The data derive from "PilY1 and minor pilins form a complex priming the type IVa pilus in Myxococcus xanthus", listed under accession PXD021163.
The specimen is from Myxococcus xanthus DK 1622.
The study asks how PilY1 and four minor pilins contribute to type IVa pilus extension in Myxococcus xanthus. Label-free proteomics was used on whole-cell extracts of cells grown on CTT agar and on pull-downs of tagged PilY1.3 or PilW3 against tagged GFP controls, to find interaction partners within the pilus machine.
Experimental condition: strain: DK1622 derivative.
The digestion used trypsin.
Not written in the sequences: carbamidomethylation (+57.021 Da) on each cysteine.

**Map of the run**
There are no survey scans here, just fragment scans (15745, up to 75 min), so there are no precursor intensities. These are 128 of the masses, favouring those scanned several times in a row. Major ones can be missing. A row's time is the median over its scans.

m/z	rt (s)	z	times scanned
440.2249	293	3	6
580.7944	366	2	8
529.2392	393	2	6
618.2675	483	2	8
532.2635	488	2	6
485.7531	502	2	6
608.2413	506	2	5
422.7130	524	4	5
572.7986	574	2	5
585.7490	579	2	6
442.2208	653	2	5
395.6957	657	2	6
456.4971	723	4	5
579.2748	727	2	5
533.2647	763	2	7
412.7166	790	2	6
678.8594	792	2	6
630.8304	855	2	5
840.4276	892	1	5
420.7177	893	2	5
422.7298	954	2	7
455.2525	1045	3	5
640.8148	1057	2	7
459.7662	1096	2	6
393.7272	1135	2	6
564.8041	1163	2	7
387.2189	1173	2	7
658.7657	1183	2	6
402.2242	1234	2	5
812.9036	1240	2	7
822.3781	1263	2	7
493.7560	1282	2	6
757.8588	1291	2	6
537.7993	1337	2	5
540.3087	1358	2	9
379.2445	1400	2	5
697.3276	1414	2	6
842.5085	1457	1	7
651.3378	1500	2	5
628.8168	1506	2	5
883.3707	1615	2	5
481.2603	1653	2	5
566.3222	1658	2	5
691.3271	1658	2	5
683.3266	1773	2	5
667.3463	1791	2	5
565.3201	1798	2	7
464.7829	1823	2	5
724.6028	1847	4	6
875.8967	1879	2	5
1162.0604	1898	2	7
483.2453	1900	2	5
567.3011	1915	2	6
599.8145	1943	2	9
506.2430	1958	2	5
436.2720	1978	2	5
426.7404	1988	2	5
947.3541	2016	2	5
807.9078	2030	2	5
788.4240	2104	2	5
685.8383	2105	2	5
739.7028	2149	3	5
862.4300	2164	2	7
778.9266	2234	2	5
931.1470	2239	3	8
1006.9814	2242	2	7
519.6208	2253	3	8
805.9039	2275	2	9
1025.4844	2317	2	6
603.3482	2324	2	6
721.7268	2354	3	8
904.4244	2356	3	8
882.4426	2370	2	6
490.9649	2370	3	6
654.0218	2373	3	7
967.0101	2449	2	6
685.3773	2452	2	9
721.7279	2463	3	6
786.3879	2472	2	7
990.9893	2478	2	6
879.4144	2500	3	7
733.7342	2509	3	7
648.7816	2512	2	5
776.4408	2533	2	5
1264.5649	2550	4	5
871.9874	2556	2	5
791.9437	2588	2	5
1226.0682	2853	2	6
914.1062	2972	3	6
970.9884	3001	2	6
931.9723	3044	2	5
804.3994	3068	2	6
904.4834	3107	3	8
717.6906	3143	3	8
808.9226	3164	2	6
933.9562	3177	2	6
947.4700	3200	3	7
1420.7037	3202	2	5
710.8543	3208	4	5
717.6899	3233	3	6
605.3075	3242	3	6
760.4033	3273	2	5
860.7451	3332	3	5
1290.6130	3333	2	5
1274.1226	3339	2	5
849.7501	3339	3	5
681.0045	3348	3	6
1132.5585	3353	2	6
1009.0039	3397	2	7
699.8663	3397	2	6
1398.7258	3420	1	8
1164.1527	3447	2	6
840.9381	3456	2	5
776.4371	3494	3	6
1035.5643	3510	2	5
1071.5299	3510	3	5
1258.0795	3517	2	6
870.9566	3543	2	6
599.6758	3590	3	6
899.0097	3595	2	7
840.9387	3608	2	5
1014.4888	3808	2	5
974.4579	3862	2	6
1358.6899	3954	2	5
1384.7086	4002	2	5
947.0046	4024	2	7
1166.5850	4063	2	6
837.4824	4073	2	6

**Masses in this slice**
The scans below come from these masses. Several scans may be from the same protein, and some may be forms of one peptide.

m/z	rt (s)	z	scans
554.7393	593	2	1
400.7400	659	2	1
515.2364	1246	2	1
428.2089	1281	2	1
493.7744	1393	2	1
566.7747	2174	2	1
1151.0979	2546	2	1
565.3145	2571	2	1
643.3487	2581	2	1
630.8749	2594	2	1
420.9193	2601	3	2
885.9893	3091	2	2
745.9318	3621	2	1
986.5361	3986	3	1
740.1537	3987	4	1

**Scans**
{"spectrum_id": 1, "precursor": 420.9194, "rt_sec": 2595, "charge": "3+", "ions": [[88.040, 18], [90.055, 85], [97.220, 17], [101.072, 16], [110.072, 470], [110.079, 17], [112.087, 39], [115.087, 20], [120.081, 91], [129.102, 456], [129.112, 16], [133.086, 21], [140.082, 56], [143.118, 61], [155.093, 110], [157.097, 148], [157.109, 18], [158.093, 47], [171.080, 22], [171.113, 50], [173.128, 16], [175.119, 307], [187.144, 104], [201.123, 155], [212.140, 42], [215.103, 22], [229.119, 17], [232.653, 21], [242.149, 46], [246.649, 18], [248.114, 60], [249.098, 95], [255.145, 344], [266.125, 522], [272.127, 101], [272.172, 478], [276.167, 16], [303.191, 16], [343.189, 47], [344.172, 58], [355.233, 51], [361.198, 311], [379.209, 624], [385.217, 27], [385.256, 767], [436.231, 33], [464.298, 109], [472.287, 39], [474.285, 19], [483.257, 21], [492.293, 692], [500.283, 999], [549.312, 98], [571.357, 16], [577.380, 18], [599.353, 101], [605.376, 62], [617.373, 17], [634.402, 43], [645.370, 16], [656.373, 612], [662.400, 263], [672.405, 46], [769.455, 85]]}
Fragment assignments: y1 at 175.119; y2 at 272.172; y3 at 385.256; y4 at 500.283; y5 at 599.353; y6 at 656.373; y7 at 769.455; b2 at 266.125; b3 at 379.209; b4 at 492.293; b4^2 at 246.649; b5 at 605.376; b5^2 at 303.191; b6 at 662.400; y1-18 at 157.109; y1-17 at 158.093; y2-17 at 255.145; y4-17 at 483.257; b2-18 at 248.114; b2-17 at 249.098; b3-18 at 361.198; b4-18 at 474.285; b6-17 at 645.370; a4 at 464.298; a5 at 577.380; a6 at 634.402; GV-28 internal at 129.102; LG-28 internal at 143.118; GV internal at 157.097; LG internal at 171.113; DL-28 internal at 201.123; VD internal at 215.103; DL internal at 229.119; QL internal at 242.149; GVD internal at 272.127; QLL internal at 355.233; imm D at 88.040; imm Q at 101.072; imm H at 110.072; imm R-17 at 112.087; imm R at 129.112
Candidates: {"HQLLLGVDLPR": 0.99}
Protein: TonB-dependent receptor (MXAN_7331, Q1CVX9)

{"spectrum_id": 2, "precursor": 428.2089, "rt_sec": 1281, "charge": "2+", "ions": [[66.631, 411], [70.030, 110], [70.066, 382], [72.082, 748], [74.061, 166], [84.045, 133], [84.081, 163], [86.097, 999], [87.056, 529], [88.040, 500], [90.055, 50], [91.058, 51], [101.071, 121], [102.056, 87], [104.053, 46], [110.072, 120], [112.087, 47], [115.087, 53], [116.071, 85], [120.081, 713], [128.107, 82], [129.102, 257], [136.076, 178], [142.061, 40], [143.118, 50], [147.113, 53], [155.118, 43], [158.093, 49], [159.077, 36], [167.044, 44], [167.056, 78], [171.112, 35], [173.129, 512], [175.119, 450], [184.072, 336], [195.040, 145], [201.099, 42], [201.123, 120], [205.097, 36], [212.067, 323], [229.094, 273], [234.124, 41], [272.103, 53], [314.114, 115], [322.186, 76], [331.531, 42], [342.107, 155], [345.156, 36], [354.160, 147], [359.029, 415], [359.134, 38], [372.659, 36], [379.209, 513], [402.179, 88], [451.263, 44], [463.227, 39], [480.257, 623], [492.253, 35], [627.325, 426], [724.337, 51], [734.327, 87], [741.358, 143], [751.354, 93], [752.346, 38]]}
Fragment assignments: y1 at 175.119; y2 at 322.186; y3 at 379.209; y4 at 480.257; y5 at 627.325; b2 at 229.094; y1-17 at 158.093; y4-17 at 463.227; y6-17 at 724.337; b2-17 at 212.067; b3-17 at 359.134; a1 at 87.056; a2 at 201.099; imm T at 74.061; imm R-17 at 112.087; imm F at 120.081
Candidates: {"NNFTGFR": 0.99}
Protein: TonB-dependent receptor (MXAN_7331, Q1CVX9)

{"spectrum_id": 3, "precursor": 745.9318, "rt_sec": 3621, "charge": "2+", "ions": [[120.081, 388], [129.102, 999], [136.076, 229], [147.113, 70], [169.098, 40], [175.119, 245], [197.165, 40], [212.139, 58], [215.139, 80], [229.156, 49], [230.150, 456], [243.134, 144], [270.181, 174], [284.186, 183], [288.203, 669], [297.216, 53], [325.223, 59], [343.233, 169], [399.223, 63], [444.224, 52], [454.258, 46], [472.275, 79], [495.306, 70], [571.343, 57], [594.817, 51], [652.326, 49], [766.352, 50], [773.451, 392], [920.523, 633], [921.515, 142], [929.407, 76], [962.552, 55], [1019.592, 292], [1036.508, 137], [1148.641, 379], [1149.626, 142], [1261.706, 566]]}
Fragment assignments: y1 at 175.119; y2 at 288.203; y7 at 773.451; y8 at 920.523; y9 at 1019.592; y10 at 1148.641; y11 at 1261.706; b2 at 230.150; b3 at 343.233; b4 at 472.275; b5 at 571.343; b2-18 at 212.139; b3-18 at 325.223; LE-28 internal at 215.139; LE internal at 243.134; imm F at 120.081
Candidates: {"TKLEVFGILSDLR": 0.99}
Protein: TonB-dependent receptor (MXAN_7331, Q1CVX9)

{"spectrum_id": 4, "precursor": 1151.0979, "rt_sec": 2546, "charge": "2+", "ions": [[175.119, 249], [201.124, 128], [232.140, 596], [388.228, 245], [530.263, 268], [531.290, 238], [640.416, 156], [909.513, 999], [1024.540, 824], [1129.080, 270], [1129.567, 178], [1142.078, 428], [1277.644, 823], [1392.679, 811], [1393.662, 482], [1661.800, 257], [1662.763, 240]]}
Fragment assignments: y1 at 175.119; y2 at 232.140; y5 at 531.290; y13 at 1277.644; y14 at 1392.679; y17 at 1661.800; b6 at 640.416; b9 at 909.513; b10 at 1024.540; parent-18^2 at 1142.078; TV internal at 201.124
Candidates: {"LVATVRPGDDAGTFAAVELGEGR": 0.90}
Protein: TonB-dependent receptor (MXAN_7331, Q1CVX9)

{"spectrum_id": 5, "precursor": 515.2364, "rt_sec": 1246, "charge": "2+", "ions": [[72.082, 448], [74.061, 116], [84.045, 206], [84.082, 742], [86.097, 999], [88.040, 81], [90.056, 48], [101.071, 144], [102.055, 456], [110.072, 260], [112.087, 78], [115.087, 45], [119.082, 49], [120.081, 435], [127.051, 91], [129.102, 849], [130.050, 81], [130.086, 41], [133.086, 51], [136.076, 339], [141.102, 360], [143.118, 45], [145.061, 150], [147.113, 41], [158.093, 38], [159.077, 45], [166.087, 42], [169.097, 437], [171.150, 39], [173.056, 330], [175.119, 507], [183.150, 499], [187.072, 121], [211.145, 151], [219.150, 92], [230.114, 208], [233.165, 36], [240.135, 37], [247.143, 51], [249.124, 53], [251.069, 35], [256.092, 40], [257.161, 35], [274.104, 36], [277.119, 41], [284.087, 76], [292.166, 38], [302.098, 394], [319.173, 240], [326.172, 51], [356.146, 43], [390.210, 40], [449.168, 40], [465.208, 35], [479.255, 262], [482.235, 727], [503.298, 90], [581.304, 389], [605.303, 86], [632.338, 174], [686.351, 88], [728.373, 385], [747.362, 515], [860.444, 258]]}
Fragment assignments: y1 at 175.119; y3 at 319.173; y4 at 482.235; y5 at 581.304; y6 at 728.373; b2 at 173.056; b3 at 302.098; b4 at 449.168; y1-17 at 158.093; y4-17 at 465.208; b3-18 at 284.087; a1 at 88.040; a2 at 145.061; a3 at 274.104; imm V at 72.082; imm E-18 at 84.045; imm E at 102.055; imm R-17 at 112.087; imm F at 120.081; imm Y at 136.076
Candidates: {"DGEFVYGSR": 0.99}
Protein: TonB-dependent receptor (MXAN_7331, Q1CVX9)

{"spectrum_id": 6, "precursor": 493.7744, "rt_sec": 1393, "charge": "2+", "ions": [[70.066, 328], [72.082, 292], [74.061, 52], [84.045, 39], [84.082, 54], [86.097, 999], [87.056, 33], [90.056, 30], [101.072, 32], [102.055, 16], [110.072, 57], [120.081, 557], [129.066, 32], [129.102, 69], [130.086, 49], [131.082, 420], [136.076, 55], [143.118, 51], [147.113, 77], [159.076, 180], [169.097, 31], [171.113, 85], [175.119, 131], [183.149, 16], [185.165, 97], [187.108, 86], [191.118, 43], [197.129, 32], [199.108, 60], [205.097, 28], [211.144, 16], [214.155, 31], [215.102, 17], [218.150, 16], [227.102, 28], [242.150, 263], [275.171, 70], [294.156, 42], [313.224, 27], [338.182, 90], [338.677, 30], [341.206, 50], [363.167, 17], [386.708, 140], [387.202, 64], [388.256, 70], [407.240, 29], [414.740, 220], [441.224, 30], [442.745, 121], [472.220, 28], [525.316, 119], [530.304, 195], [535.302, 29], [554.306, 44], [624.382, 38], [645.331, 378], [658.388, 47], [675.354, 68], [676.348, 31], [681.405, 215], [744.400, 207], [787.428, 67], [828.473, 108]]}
Fragment assignments: y1 at 147.113; y2 at 218.150; y3 at 275.171; y4 at 388.256; y5 at 525.316; y6 at 624.382; y7 at 681.405; y7^2 at 341.206; y8 at 828.473; y8^2 at 414.740; b2 at 159.076; b4 at 363.167; y1-18 at 129.102; y1-17 at 130.086; a2 at 131.082; GA-28 internal at 101.072; GA internal at 129.066; LG-28 internal at 143.118; LG internal at 171.113; FG internal at 205.097; LGA internal at 242.150; GVH internal at 294.156; GVHL internal at 407.240; FGVH internal at 441.224; imm V at 72.082; imm K-17 at 84.082; imm L/I at 86.097; imm H at 110.072; imm F at 120.081
Candidates: {"SAFGVHLGAK": 0.99}
Protein: TonB-dependent receptor (MXAN_7331, Q1CVX9)

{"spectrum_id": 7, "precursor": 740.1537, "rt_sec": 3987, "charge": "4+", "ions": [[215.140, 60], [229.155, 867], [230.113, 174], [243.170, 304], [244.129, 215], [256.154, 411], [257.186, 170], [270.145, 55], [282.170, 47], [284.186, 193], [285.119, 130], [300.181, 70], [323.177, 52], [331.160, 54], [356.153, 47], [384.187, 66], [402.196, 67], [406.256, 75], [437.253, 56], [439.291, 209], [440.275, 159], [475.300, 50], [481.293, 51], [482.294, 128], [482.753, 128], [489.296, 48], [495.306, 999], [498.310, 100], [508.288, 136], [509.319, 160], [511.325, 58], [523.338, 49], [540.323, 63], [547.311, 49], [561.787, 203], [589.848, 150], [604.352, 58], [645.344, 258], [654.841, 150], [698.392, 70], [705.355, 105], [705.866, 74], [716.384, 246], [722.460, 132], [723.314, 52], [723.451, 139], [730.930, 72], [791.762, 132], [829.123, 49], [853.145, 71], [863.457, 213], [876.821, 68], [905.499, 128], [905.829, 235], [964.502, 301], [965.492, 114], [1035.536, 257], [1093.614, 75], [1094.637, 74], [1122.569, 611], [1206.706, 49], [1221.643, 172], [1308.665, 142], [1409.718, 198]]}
Fragment assignments: y3 at 437.253; y4 at 508.288; y5 at 645.344; y5^2 at 323.177; y6 at 716.384; y7 at 863.457; y8 at 964.502; y8^2 at 482.753; y9 at 1035.536; y10 at 1122.569; y10^2 at 561.787; y11 at 1221.643; y12 at 1308.665; y12^2 at 654.841; y13 at 1409.718; y13^2 at 705.355; y23^3 at 829.123; y26^3 at 905.499; b3 at 244.129; b4 at 331.160; b5 at 402.196; b5-18 at 384.187; SAA internal at 230.113; RPLQ internal at 495.306; y26^3 13C at 905.829
Candidates: {"SGVSAALQARPLQGLVTSVSATFAHAYVR": 0.99}
Protein: TonB-dependent receptor (MXAN_7331, Q1CVX9)

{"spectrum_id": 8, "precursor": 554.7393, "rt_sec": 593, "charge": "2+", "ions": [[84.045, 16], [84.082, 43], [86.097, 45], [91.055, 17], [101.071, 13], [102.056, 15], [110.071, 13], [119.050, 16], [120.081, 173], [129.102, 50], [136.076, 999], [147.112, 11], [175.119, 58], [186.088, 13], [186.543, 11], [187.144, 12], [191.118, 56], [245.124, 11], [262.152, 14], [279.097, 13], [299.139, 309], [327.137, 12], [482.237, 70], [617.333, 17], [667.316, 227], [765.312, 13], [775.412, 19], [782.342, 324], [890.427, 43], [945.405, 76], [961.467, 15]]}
Fragment assignments: y1 at 175.119; y2 at 262.152; y4 at 482.237; y6 at 667.316; y7 at 782.342; y8 at 945.405; b2 at 327.137; y2-17 at 245.124; y7-17 at 765.312; a2 at 299.139; GQ internal at 186.088; YD internal at 279.097; imm Q-17 at 84.045; imm Q at 101.071; imm Y at 136.076
Candidates: {"YYDGQGYSR": 0.99}
Protein: TonB-dependent receptor (MXAN_7331, Q1CVX9)
Another precursor seems to contribute: FADGTTNVQR [z=2] - y5 at 617.333; y7 at 775.412; y8 at 890.427; y9 at 961.467

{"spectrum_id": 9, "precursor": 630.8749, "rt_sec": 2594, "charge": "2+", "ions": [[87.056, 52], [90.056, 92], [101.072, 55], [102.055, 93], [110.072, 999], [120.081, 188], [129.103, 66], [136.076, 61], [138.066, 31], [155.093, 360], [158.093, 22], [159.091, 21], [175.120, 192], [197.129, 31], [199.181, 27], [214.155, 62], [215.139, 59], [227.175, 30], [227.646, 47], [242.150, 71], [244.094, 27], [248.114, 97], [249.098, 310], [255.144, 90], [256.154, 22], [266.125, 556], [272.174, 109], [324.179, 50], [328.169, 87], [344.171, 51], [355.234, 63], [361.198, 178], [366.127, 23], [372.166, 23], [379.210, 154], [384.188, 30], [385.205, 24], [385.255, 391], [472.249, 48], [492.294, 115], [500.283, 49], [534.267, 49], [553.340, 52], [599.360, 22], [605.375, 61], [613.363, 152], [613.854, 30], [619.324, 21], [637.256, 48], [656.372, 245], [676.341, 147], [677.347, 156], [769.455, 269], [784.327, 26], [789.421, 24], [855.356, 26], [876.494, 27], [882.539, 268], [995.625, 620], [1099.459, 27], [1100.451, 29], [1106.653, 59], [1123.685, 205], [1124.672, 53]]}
Same neutral mass as scan 1, at another charge and at about the same time. Recurring here: scan 1's b4, b5, y1, y2, y3, y4, y6 and y7.
Fragment assignments: y1 at 175.120; y2 at 272.174; y3 at 385.255; y4 at 500.283; y6 at 656.372; y7 at 769.455; y8 at 882.539; y9 at 995.625; y10 at 1123.685; b2 at 266.125; b3 at 379.210; b4 at 492.294; b5 at 605.375; b8 at 876.494; y1-17 at 158.093; y2-17 at 255.144; y10-17 at 1106.653; y10-18^2 at 553.340; b2-18 at 248.114; b2-17 at 249.098; b3-18 at 361.198; LL-28 internal at 199.181; QL-28 internal at 214.155; LL internal at 227.175; QL internal at 242.150; QLL internal at 355.234; imm Q at 101.072; imm H at 110.072
Candidates: {"HQLLLGVDLPR": 0.99}
Protein: TonB-dependent receptor (MXAN_7331, Q1CVX9)

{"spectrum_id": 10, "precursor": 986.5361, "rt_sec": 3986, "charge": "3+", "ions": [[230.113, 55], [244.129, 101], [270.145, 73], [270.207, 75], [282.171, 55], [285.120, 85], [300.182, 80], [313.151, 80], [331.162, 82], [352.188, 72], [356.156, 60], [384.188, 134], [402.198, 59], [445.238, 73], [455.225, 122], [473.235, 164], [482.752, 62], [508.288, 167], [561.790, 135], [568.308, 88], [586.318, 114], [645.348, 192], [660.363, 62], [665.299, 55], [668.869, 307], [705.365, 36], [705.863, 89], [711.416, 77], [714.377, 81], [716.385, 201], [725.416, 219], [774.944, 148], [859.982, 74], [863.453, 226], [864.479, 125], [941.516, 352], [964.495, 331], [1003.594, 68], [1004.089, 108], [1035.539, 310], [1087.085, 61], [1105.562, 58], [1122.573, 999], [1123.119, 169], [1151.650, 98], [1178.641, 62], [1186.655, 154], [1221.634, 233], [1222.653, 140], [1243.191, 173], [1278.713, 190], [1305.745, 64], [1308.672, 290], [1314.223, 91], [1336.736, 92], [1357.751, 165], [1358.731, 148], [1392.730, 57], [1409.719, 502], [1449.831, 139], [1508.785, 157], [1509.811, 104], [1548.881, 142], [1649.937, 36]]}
The same neutral mass as scan 7, in a different charge state and at about the same time. The peaks in common include scan 7's y8^2, y9, y10, y10^2, y11, y12, y13 and y13^2.
Fragment assignments: y4 at 508.288; y5 at 645.348; y6 at 716.385; y7 at 863.453; y8 at 964.495; y8^2 at 482.752; y9 at 1035.539; y10 at 1122.573; y10^2 at 561.790; y11 at 1221.634; y12 at 1308.672; y13 at 1409.719; y13^2 at 705.365; y14 at 1508.785; y20^2 at 1087.085; y22^2 at 1186.655; y23^2 at 1243.191; y24^2 at 1278.713; y25^2 at 1314.223; y26^2 at 1357.751; b3 at 244.129; b4 at 331.162; b5 at 402.198; b6 at 473.235; b7 at 586.318; b8 at 714.377; b10 at 941.516; b12 at 1151.650; b14 at 1336.736; b14^2 at 668.869; b15 at 1449.831; b15^2 at 725.416; b16 at 1548.881; b16^2 at 774.944; b17 at 1649.937; b4-18 at 313.151; b5-18 at 384.188; b6-18 at 455.225; b7-18 at 568.308; b14-17^2 at 660.363; b18-18^2 at 859.982; a6 at 445.238; SAA internal at 230.113
Candidates: {"SGVSAALQARPLQGLVTSVSATFAHAYVR": 0.99}
Protein: TonB-dependent receptor (MXAN_7331, Q1CVX9)

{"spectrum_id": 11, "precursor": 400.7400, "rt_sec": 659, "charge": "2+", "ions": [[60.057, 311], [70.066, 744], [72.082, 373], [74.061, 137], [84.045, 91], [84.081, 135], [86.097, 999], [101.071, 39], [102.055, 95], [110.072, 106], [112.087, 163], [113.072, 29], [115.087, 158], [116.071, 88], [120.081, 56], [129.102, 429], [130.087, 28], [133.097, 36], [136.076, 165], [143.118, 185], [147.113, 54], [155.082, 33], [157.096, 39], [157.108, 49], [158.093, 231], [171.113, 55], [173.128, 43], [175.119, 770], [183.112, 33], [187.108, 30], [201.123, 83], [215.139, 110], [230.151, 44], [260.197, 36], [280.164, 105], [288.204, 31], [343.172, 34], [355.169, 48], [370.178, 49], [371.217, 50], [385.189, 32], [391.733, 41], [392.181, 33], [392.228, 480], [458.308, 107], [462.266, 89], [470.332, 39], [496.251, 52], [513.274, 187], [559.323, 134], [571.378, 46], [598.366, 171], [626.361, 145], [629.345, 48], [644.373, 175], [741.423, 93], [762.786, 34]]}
Fragment assignments: y1 at 175.119; y2 at 288.204; y4 at 458.308; y6 at 644.373; b3 at 343.172; b5 at 513.274; b6 at 626.361; y1-18 at 157.108; y1-17 at 158.093; b5-17 at 496.251; a6 at 598.366; parent-18^2 at 391.733; parent-17^2 at 392.228; imm E-18 at 84.045; imm L/I at 86.097; imm E at 102.055; imm R-17 at 112.087
Candidates: {"RGELGLR": 0.95}
Protein: TonB-dependent receptor (MXAN_7331, Q1CVX9)

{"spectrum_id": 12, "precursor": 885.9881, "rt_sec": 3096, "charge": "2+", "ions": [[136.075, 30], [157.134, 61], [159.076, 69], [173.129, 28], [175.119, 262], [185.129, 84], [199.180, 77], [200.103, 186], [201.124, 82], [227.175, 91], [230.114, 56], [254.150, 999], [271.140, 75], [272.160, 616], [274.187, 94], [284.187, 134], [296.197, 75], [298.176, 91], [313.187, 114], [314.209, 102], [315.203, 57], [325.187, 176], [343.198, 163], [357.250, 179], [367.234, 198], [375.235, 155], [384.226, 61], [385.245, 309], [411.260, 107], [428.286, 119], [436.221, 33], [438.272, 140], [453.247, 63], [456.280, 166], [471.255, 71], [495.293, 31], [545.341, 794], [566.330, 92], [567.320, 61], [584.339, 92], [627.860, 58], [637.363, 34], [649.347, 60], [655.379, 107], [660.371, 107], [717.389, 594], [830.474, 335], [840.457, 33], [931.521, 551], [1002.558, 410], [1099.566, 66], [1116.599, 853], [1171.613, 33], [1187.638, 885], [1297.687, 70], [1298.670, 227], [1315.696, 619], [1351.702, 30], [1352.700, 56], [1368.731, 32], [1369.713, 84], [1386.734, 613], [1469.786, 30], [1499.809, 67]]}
Fragment assignments: y1 at 175.119; y2 at 274.187; y3 at 375.235; y5 at 545.341; y6 at 660.371; y7 at 717.389; y8 at 830.474; y9 at 931.521; y10 at 1002.558; y11 at 1116.599; y12 at 1187.638; y13 at 1315.696; y14 at 1386.734; y15 at 1499.809; b2 at 159.076; b3 at 272.160; b4 at 385.245; b5 at 456.280; b6 at 584.339; b7 at 655.379; b9 at 840.457; y11-17 at 1099.566; y13-18 at 1297.687; y13-17 at 1298.670; y13-18^2 at 649.347; y14-18 at 1368.731; y14-17 at 1369.713; b3-18 at 254.150; b4-18 at 367.234; b5-18 at 438.272; b6-18 at 566.330; b7-18 at 637.363; a4 at 357.250; a5 at 428.286; LA-28 internal at 157.134; SL-28 internal at 173.129; LA internal at 185.129; LL-28 internal at 199.180; AQ internal at 200.103; SL internal at 201.124; LL internal at 227.175; AQA internal at 271.140; SLL-18 internal at 296.197; LAQ internal at 313.187; SLL internal at 314.209; ATLG internal at 343.198; LAQA internal at 384.226
Candidates: {"ASLLAQANATLGDGLTVR": 0.99}
Protein: TonB-dependent receptor (MXAN_7331, Q1CVX9)

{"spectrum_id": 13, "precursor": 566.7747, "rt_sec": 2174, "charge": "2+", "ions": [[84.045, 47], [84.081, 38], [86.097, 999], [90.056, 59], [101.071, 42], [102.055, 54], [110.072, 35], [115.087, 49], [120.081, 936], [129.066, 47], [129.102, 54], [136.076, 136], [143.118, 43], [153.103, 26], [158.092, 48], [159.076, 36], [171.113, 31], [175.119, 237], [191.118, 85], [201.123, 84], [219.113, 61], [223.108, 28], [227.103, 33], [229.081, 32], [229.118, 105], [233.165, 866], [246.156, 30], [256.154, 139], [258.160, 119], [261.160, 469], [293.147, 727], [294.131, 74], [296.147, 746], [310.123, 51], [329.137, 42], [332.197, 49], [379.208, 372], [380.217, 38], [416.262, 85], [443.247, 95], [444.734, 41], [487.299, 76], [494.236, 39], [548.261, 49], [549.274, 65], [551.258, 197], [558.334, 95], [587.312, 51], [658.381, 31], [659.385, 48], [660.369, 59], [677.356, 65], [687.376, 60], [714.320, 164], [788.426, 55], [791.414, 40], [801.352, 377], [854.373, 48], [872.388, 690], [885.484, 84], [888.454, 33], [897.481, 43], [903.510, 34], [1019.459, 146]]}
Fragment assignments: y1 at 175.119; y3 at 379.208; y4 at 494.236; y5 at 551.258; y6 at 714.320; y7 at 801.352; y8 at 872.388; y9 at 1019.459; b2 at 261.160; b3 at 332.197; y1-17 at 158.092; y8-18 at 854.373; a2 at 233.165; AS internal at 159.076; FA-28 internal at 191.118; FA internal at 219.113; imm L/I at 86.097; imm F at 120.081; imm Y at 136.076
Candidates: {"LFASYGDGFR": 0.99}
Protein: TonB-dependent receptor (MXAN_7331, Q1CVX9)

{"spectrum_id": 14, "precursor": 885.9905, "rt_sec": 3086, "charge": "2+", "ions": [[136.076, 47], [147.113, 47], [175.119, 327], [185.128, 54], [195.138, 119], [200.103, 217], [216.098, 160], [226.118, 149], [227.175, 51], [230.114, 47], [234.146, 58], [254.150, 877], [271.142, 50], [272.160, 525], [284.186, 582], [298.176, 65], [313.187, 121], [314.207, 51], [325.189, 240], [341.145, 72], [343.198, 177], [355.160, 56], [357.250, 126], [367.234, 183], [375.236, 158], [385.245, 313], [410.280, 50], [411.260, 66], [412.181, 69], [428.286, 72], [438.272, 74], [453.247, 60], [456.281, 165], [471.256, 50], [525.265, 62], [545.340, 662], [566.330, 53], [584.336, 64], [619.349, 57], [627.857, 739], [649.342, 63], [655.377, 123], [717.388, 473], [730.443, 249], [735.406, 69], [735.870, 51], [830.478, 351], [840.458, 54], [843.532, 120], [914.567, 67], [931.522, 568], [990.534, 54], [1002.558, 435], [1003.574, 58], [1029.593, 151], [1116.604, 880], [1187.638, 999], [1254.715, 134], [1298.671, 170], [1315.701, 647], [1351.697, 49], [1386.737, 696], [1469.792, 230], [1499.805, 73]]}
The same precursor as scan 12 and at about the same time. Shared peaks include scan 12's y8, y9, y10, y11, y12, y13, y14 and y15.
Fragment assignments: y1 at 175.119; y3 at 375.236; y5 at 545.340; y7 at 717.388; y8 at 830.478; y9 at 931.522; y10 at 1002.558; y11 at 1116.604; y12 at 1187.638; y13 at 1315.701; y14 at 1386.737; y15 at 1499.805; b3 at 272.160; b4 at 385.245; b5 at 456.281; b6 at 584.336; b7 at 655.377; b9 at 840.458; y13-17 at 1298.671; y13-18^2 at 649.342; b3-18 at 254.150; b4-18 at 367.234; b5-18 at 438.272; b6-18 at 566.330; a4 at 357.250; a5 at 428.286; LA internal at 185.128; AQ internal at 200.103; LL internal at 227.175; AQA internal at 271.142; LAQ internal at 313.187; SLL internal at 314.207; ATLG internal at 343.198
Candidates: {"ASLLAQANATLGDGLTVR": 0.99}
Protein: TonB-dependent receptor (MXAN_7331, Q1CVX9)

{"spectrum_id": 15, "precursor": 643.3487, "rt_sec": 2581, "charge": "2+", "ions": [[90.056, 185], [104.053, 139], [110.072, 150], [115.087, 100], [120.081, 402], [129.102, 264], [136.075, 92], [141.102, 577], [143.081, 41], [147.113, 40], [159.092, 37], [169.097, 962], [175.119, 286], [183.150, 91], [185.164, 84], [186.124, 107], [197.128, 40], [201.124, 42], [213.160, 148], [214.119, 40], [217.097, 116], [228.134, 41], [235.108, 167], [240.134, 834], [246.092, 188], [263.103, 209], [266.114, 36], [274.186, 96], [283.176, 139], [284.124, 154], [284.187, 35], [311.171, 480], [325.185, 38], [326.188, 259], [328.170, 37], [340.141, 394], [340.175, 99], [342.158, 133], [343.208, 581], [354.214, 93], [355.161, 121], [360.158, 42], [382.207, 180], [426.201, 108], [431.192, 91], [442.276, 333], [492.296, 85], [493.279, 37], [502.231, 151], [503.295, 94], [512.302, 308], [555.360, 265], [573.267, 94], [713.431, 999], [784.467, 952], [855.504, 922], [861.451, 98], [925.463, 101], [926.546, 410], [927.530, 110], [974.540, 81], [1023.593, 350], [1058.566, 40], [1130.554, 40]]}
Fragment assignments: y1 at 175.119; y3 at 343.208; y4 at 442.276; y5 at 555.360; y7 at 713.431; y8 at 784.467; y9 at 855.504; y10 at 926.546; y11 at 1023.593; y11^2 at 512.302; b2 at 263.103; b3 at 360.158; b4 at 431.192; b5 at 502.231; b6 at 573.267; y11-18^2 at 503.295; a2 at 235.108; AA-28 internal at 115.087; PA-28 internal at 141.102; AA internal at 143.081; PA internal at 169.097; LV-28 internal at 185.164; VP internal at 197.128; SL internal at 201.124; LV internal at 213.160; AAA internal at 214.119; PAA internal at 240.134; DPA internal at 284.124; PAAA internal at 311.171; DPAA internal at 355.161; PAAAA internal at 382.207; imm F at 120.081
Candidates: {"FDPAAAASLVPAR": 0.99}
Protein: TonB-dependent receptor (MXAN_7331, Q1CVX9)

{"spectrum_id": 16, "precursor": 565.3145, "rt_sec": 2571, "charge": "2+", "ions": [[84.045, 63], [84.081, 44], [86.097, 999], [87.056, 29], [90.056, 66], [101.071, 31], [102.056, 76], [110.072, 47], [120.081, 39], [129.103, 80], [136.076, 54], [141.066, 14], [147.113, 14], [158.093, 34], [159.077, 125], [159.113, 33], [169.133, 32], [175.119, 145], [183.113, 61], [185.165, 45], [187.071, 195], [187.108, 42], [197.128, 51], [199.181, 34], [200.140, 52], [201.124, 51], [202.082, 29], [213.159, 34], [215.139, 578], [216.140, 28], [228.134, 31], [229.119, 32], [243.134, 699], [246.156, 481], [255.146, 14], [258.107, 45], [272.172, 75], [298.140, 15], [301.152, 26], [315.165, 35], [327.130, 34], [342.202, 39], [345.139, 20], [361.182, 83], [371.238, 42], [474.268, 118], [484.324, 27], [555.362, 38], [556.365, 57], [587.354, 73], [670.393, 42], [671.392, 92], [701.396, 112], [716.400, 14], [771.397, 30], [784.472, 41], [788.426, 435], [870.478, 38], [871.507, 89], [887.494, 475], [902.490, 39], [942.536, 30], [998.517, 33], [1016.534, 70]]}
Fragment assignments: y1 at 175.119; y2 at 246.156; y3 at 361.182; y4 at 474.268; y5 at 587.354; y6 at 701.396; y7 at 788.426; y8 at 887.494; y9 at 1016.534; b2 at 243.134; b3 at 342.202; y1-17 at 158.093; y7-17 at 771.397; a2 at 215.139; DA-28 internal at 159.077; VS-28 internal at 159.113; DA internal at 187.071; VS internal at 187.108; NL-28 internal at 200.140; EV-28 internal at 201.124; SN internal at 202.082; NL internal at 228.134; EV internal at 229.119; VSN internal at 301.152; SNL internal at 315.165; imm E-18 at 84.045; imm L/I at 86.097; imm N at 87.056; imm E at 102.056; a2 13C at 216.140
Candidates: {"LEVSNLLDAR": 0.99}
Protein: TonB-dependent receptor (MXAN_7331, Q1CVX9)

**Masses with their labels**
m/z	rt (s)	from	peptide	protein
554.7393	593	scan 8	YYDGQGYSR	TonB-dependent receptor (Q1CVX9)
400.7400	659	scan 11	RGELGLR	TonB-dependent receptor (Q1CVX9)
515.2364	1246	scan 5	DGEFVYGSR	TonB-dependent receptor (Q1CVX9)
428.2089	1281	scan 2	NNFTGFR	TonB-dependent receptor (Q1CVX9)
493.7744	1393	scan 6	SAFGVHLGAK	TonB-dependent receptor (Q1CVX9)
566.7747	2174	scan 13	LFASYGDGFR	TonB-dependent receptor (Q1CVX9)
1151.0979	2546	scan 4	LVATVRPGDDAGTFAAVELGEGR	TonB-dependent receptor (Q1CVX9)
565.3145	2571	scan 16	LEVSNLLDAR	TonB-dependent receptor (Q1CVX9)
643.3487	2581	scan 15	FDPAAAASLVPAR	TonB-dependent receptor (Q1CVX9)
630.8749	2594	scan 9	HQLLLGVDLPR	TonB-dependent receptor (Q1CVX9)
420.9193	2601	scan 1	HQLLLGVDLPR	TonB-dependent receptor (Q1CVX9)
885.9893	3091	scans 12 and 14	ASLLAQANATLGDGLTVR	TonB-dependent receptor (Q1CVX9)
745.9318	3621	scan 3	TKLEVFGILSDLR	TonB-dependent receptor (Q1CVX9)
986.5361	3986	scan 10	SGVSAALQARPLQGLVTSVSATFAHAYVR	TonB-dependent receptor (Q1CVX9)
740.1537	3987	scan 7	SGVSAALQARPLQGLVTSVSATFAHAYVR	TonB-dependent receptor (Q1CVX9)

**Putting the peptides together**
- Scans 1, 2, 3, 4, 5, 6, 7, 8, 9, 10, 11, 12, 13, 14, 15 and 16: 13 peptides of TonB-dependent receptor (MXAN_7331, Q1CVX9). These scans cover residues 297-319, 330-347, 390-400, 406-418, 421-427, 541-559, 575-584, 649-677, 745-761 and 764-785 of its 803 residues.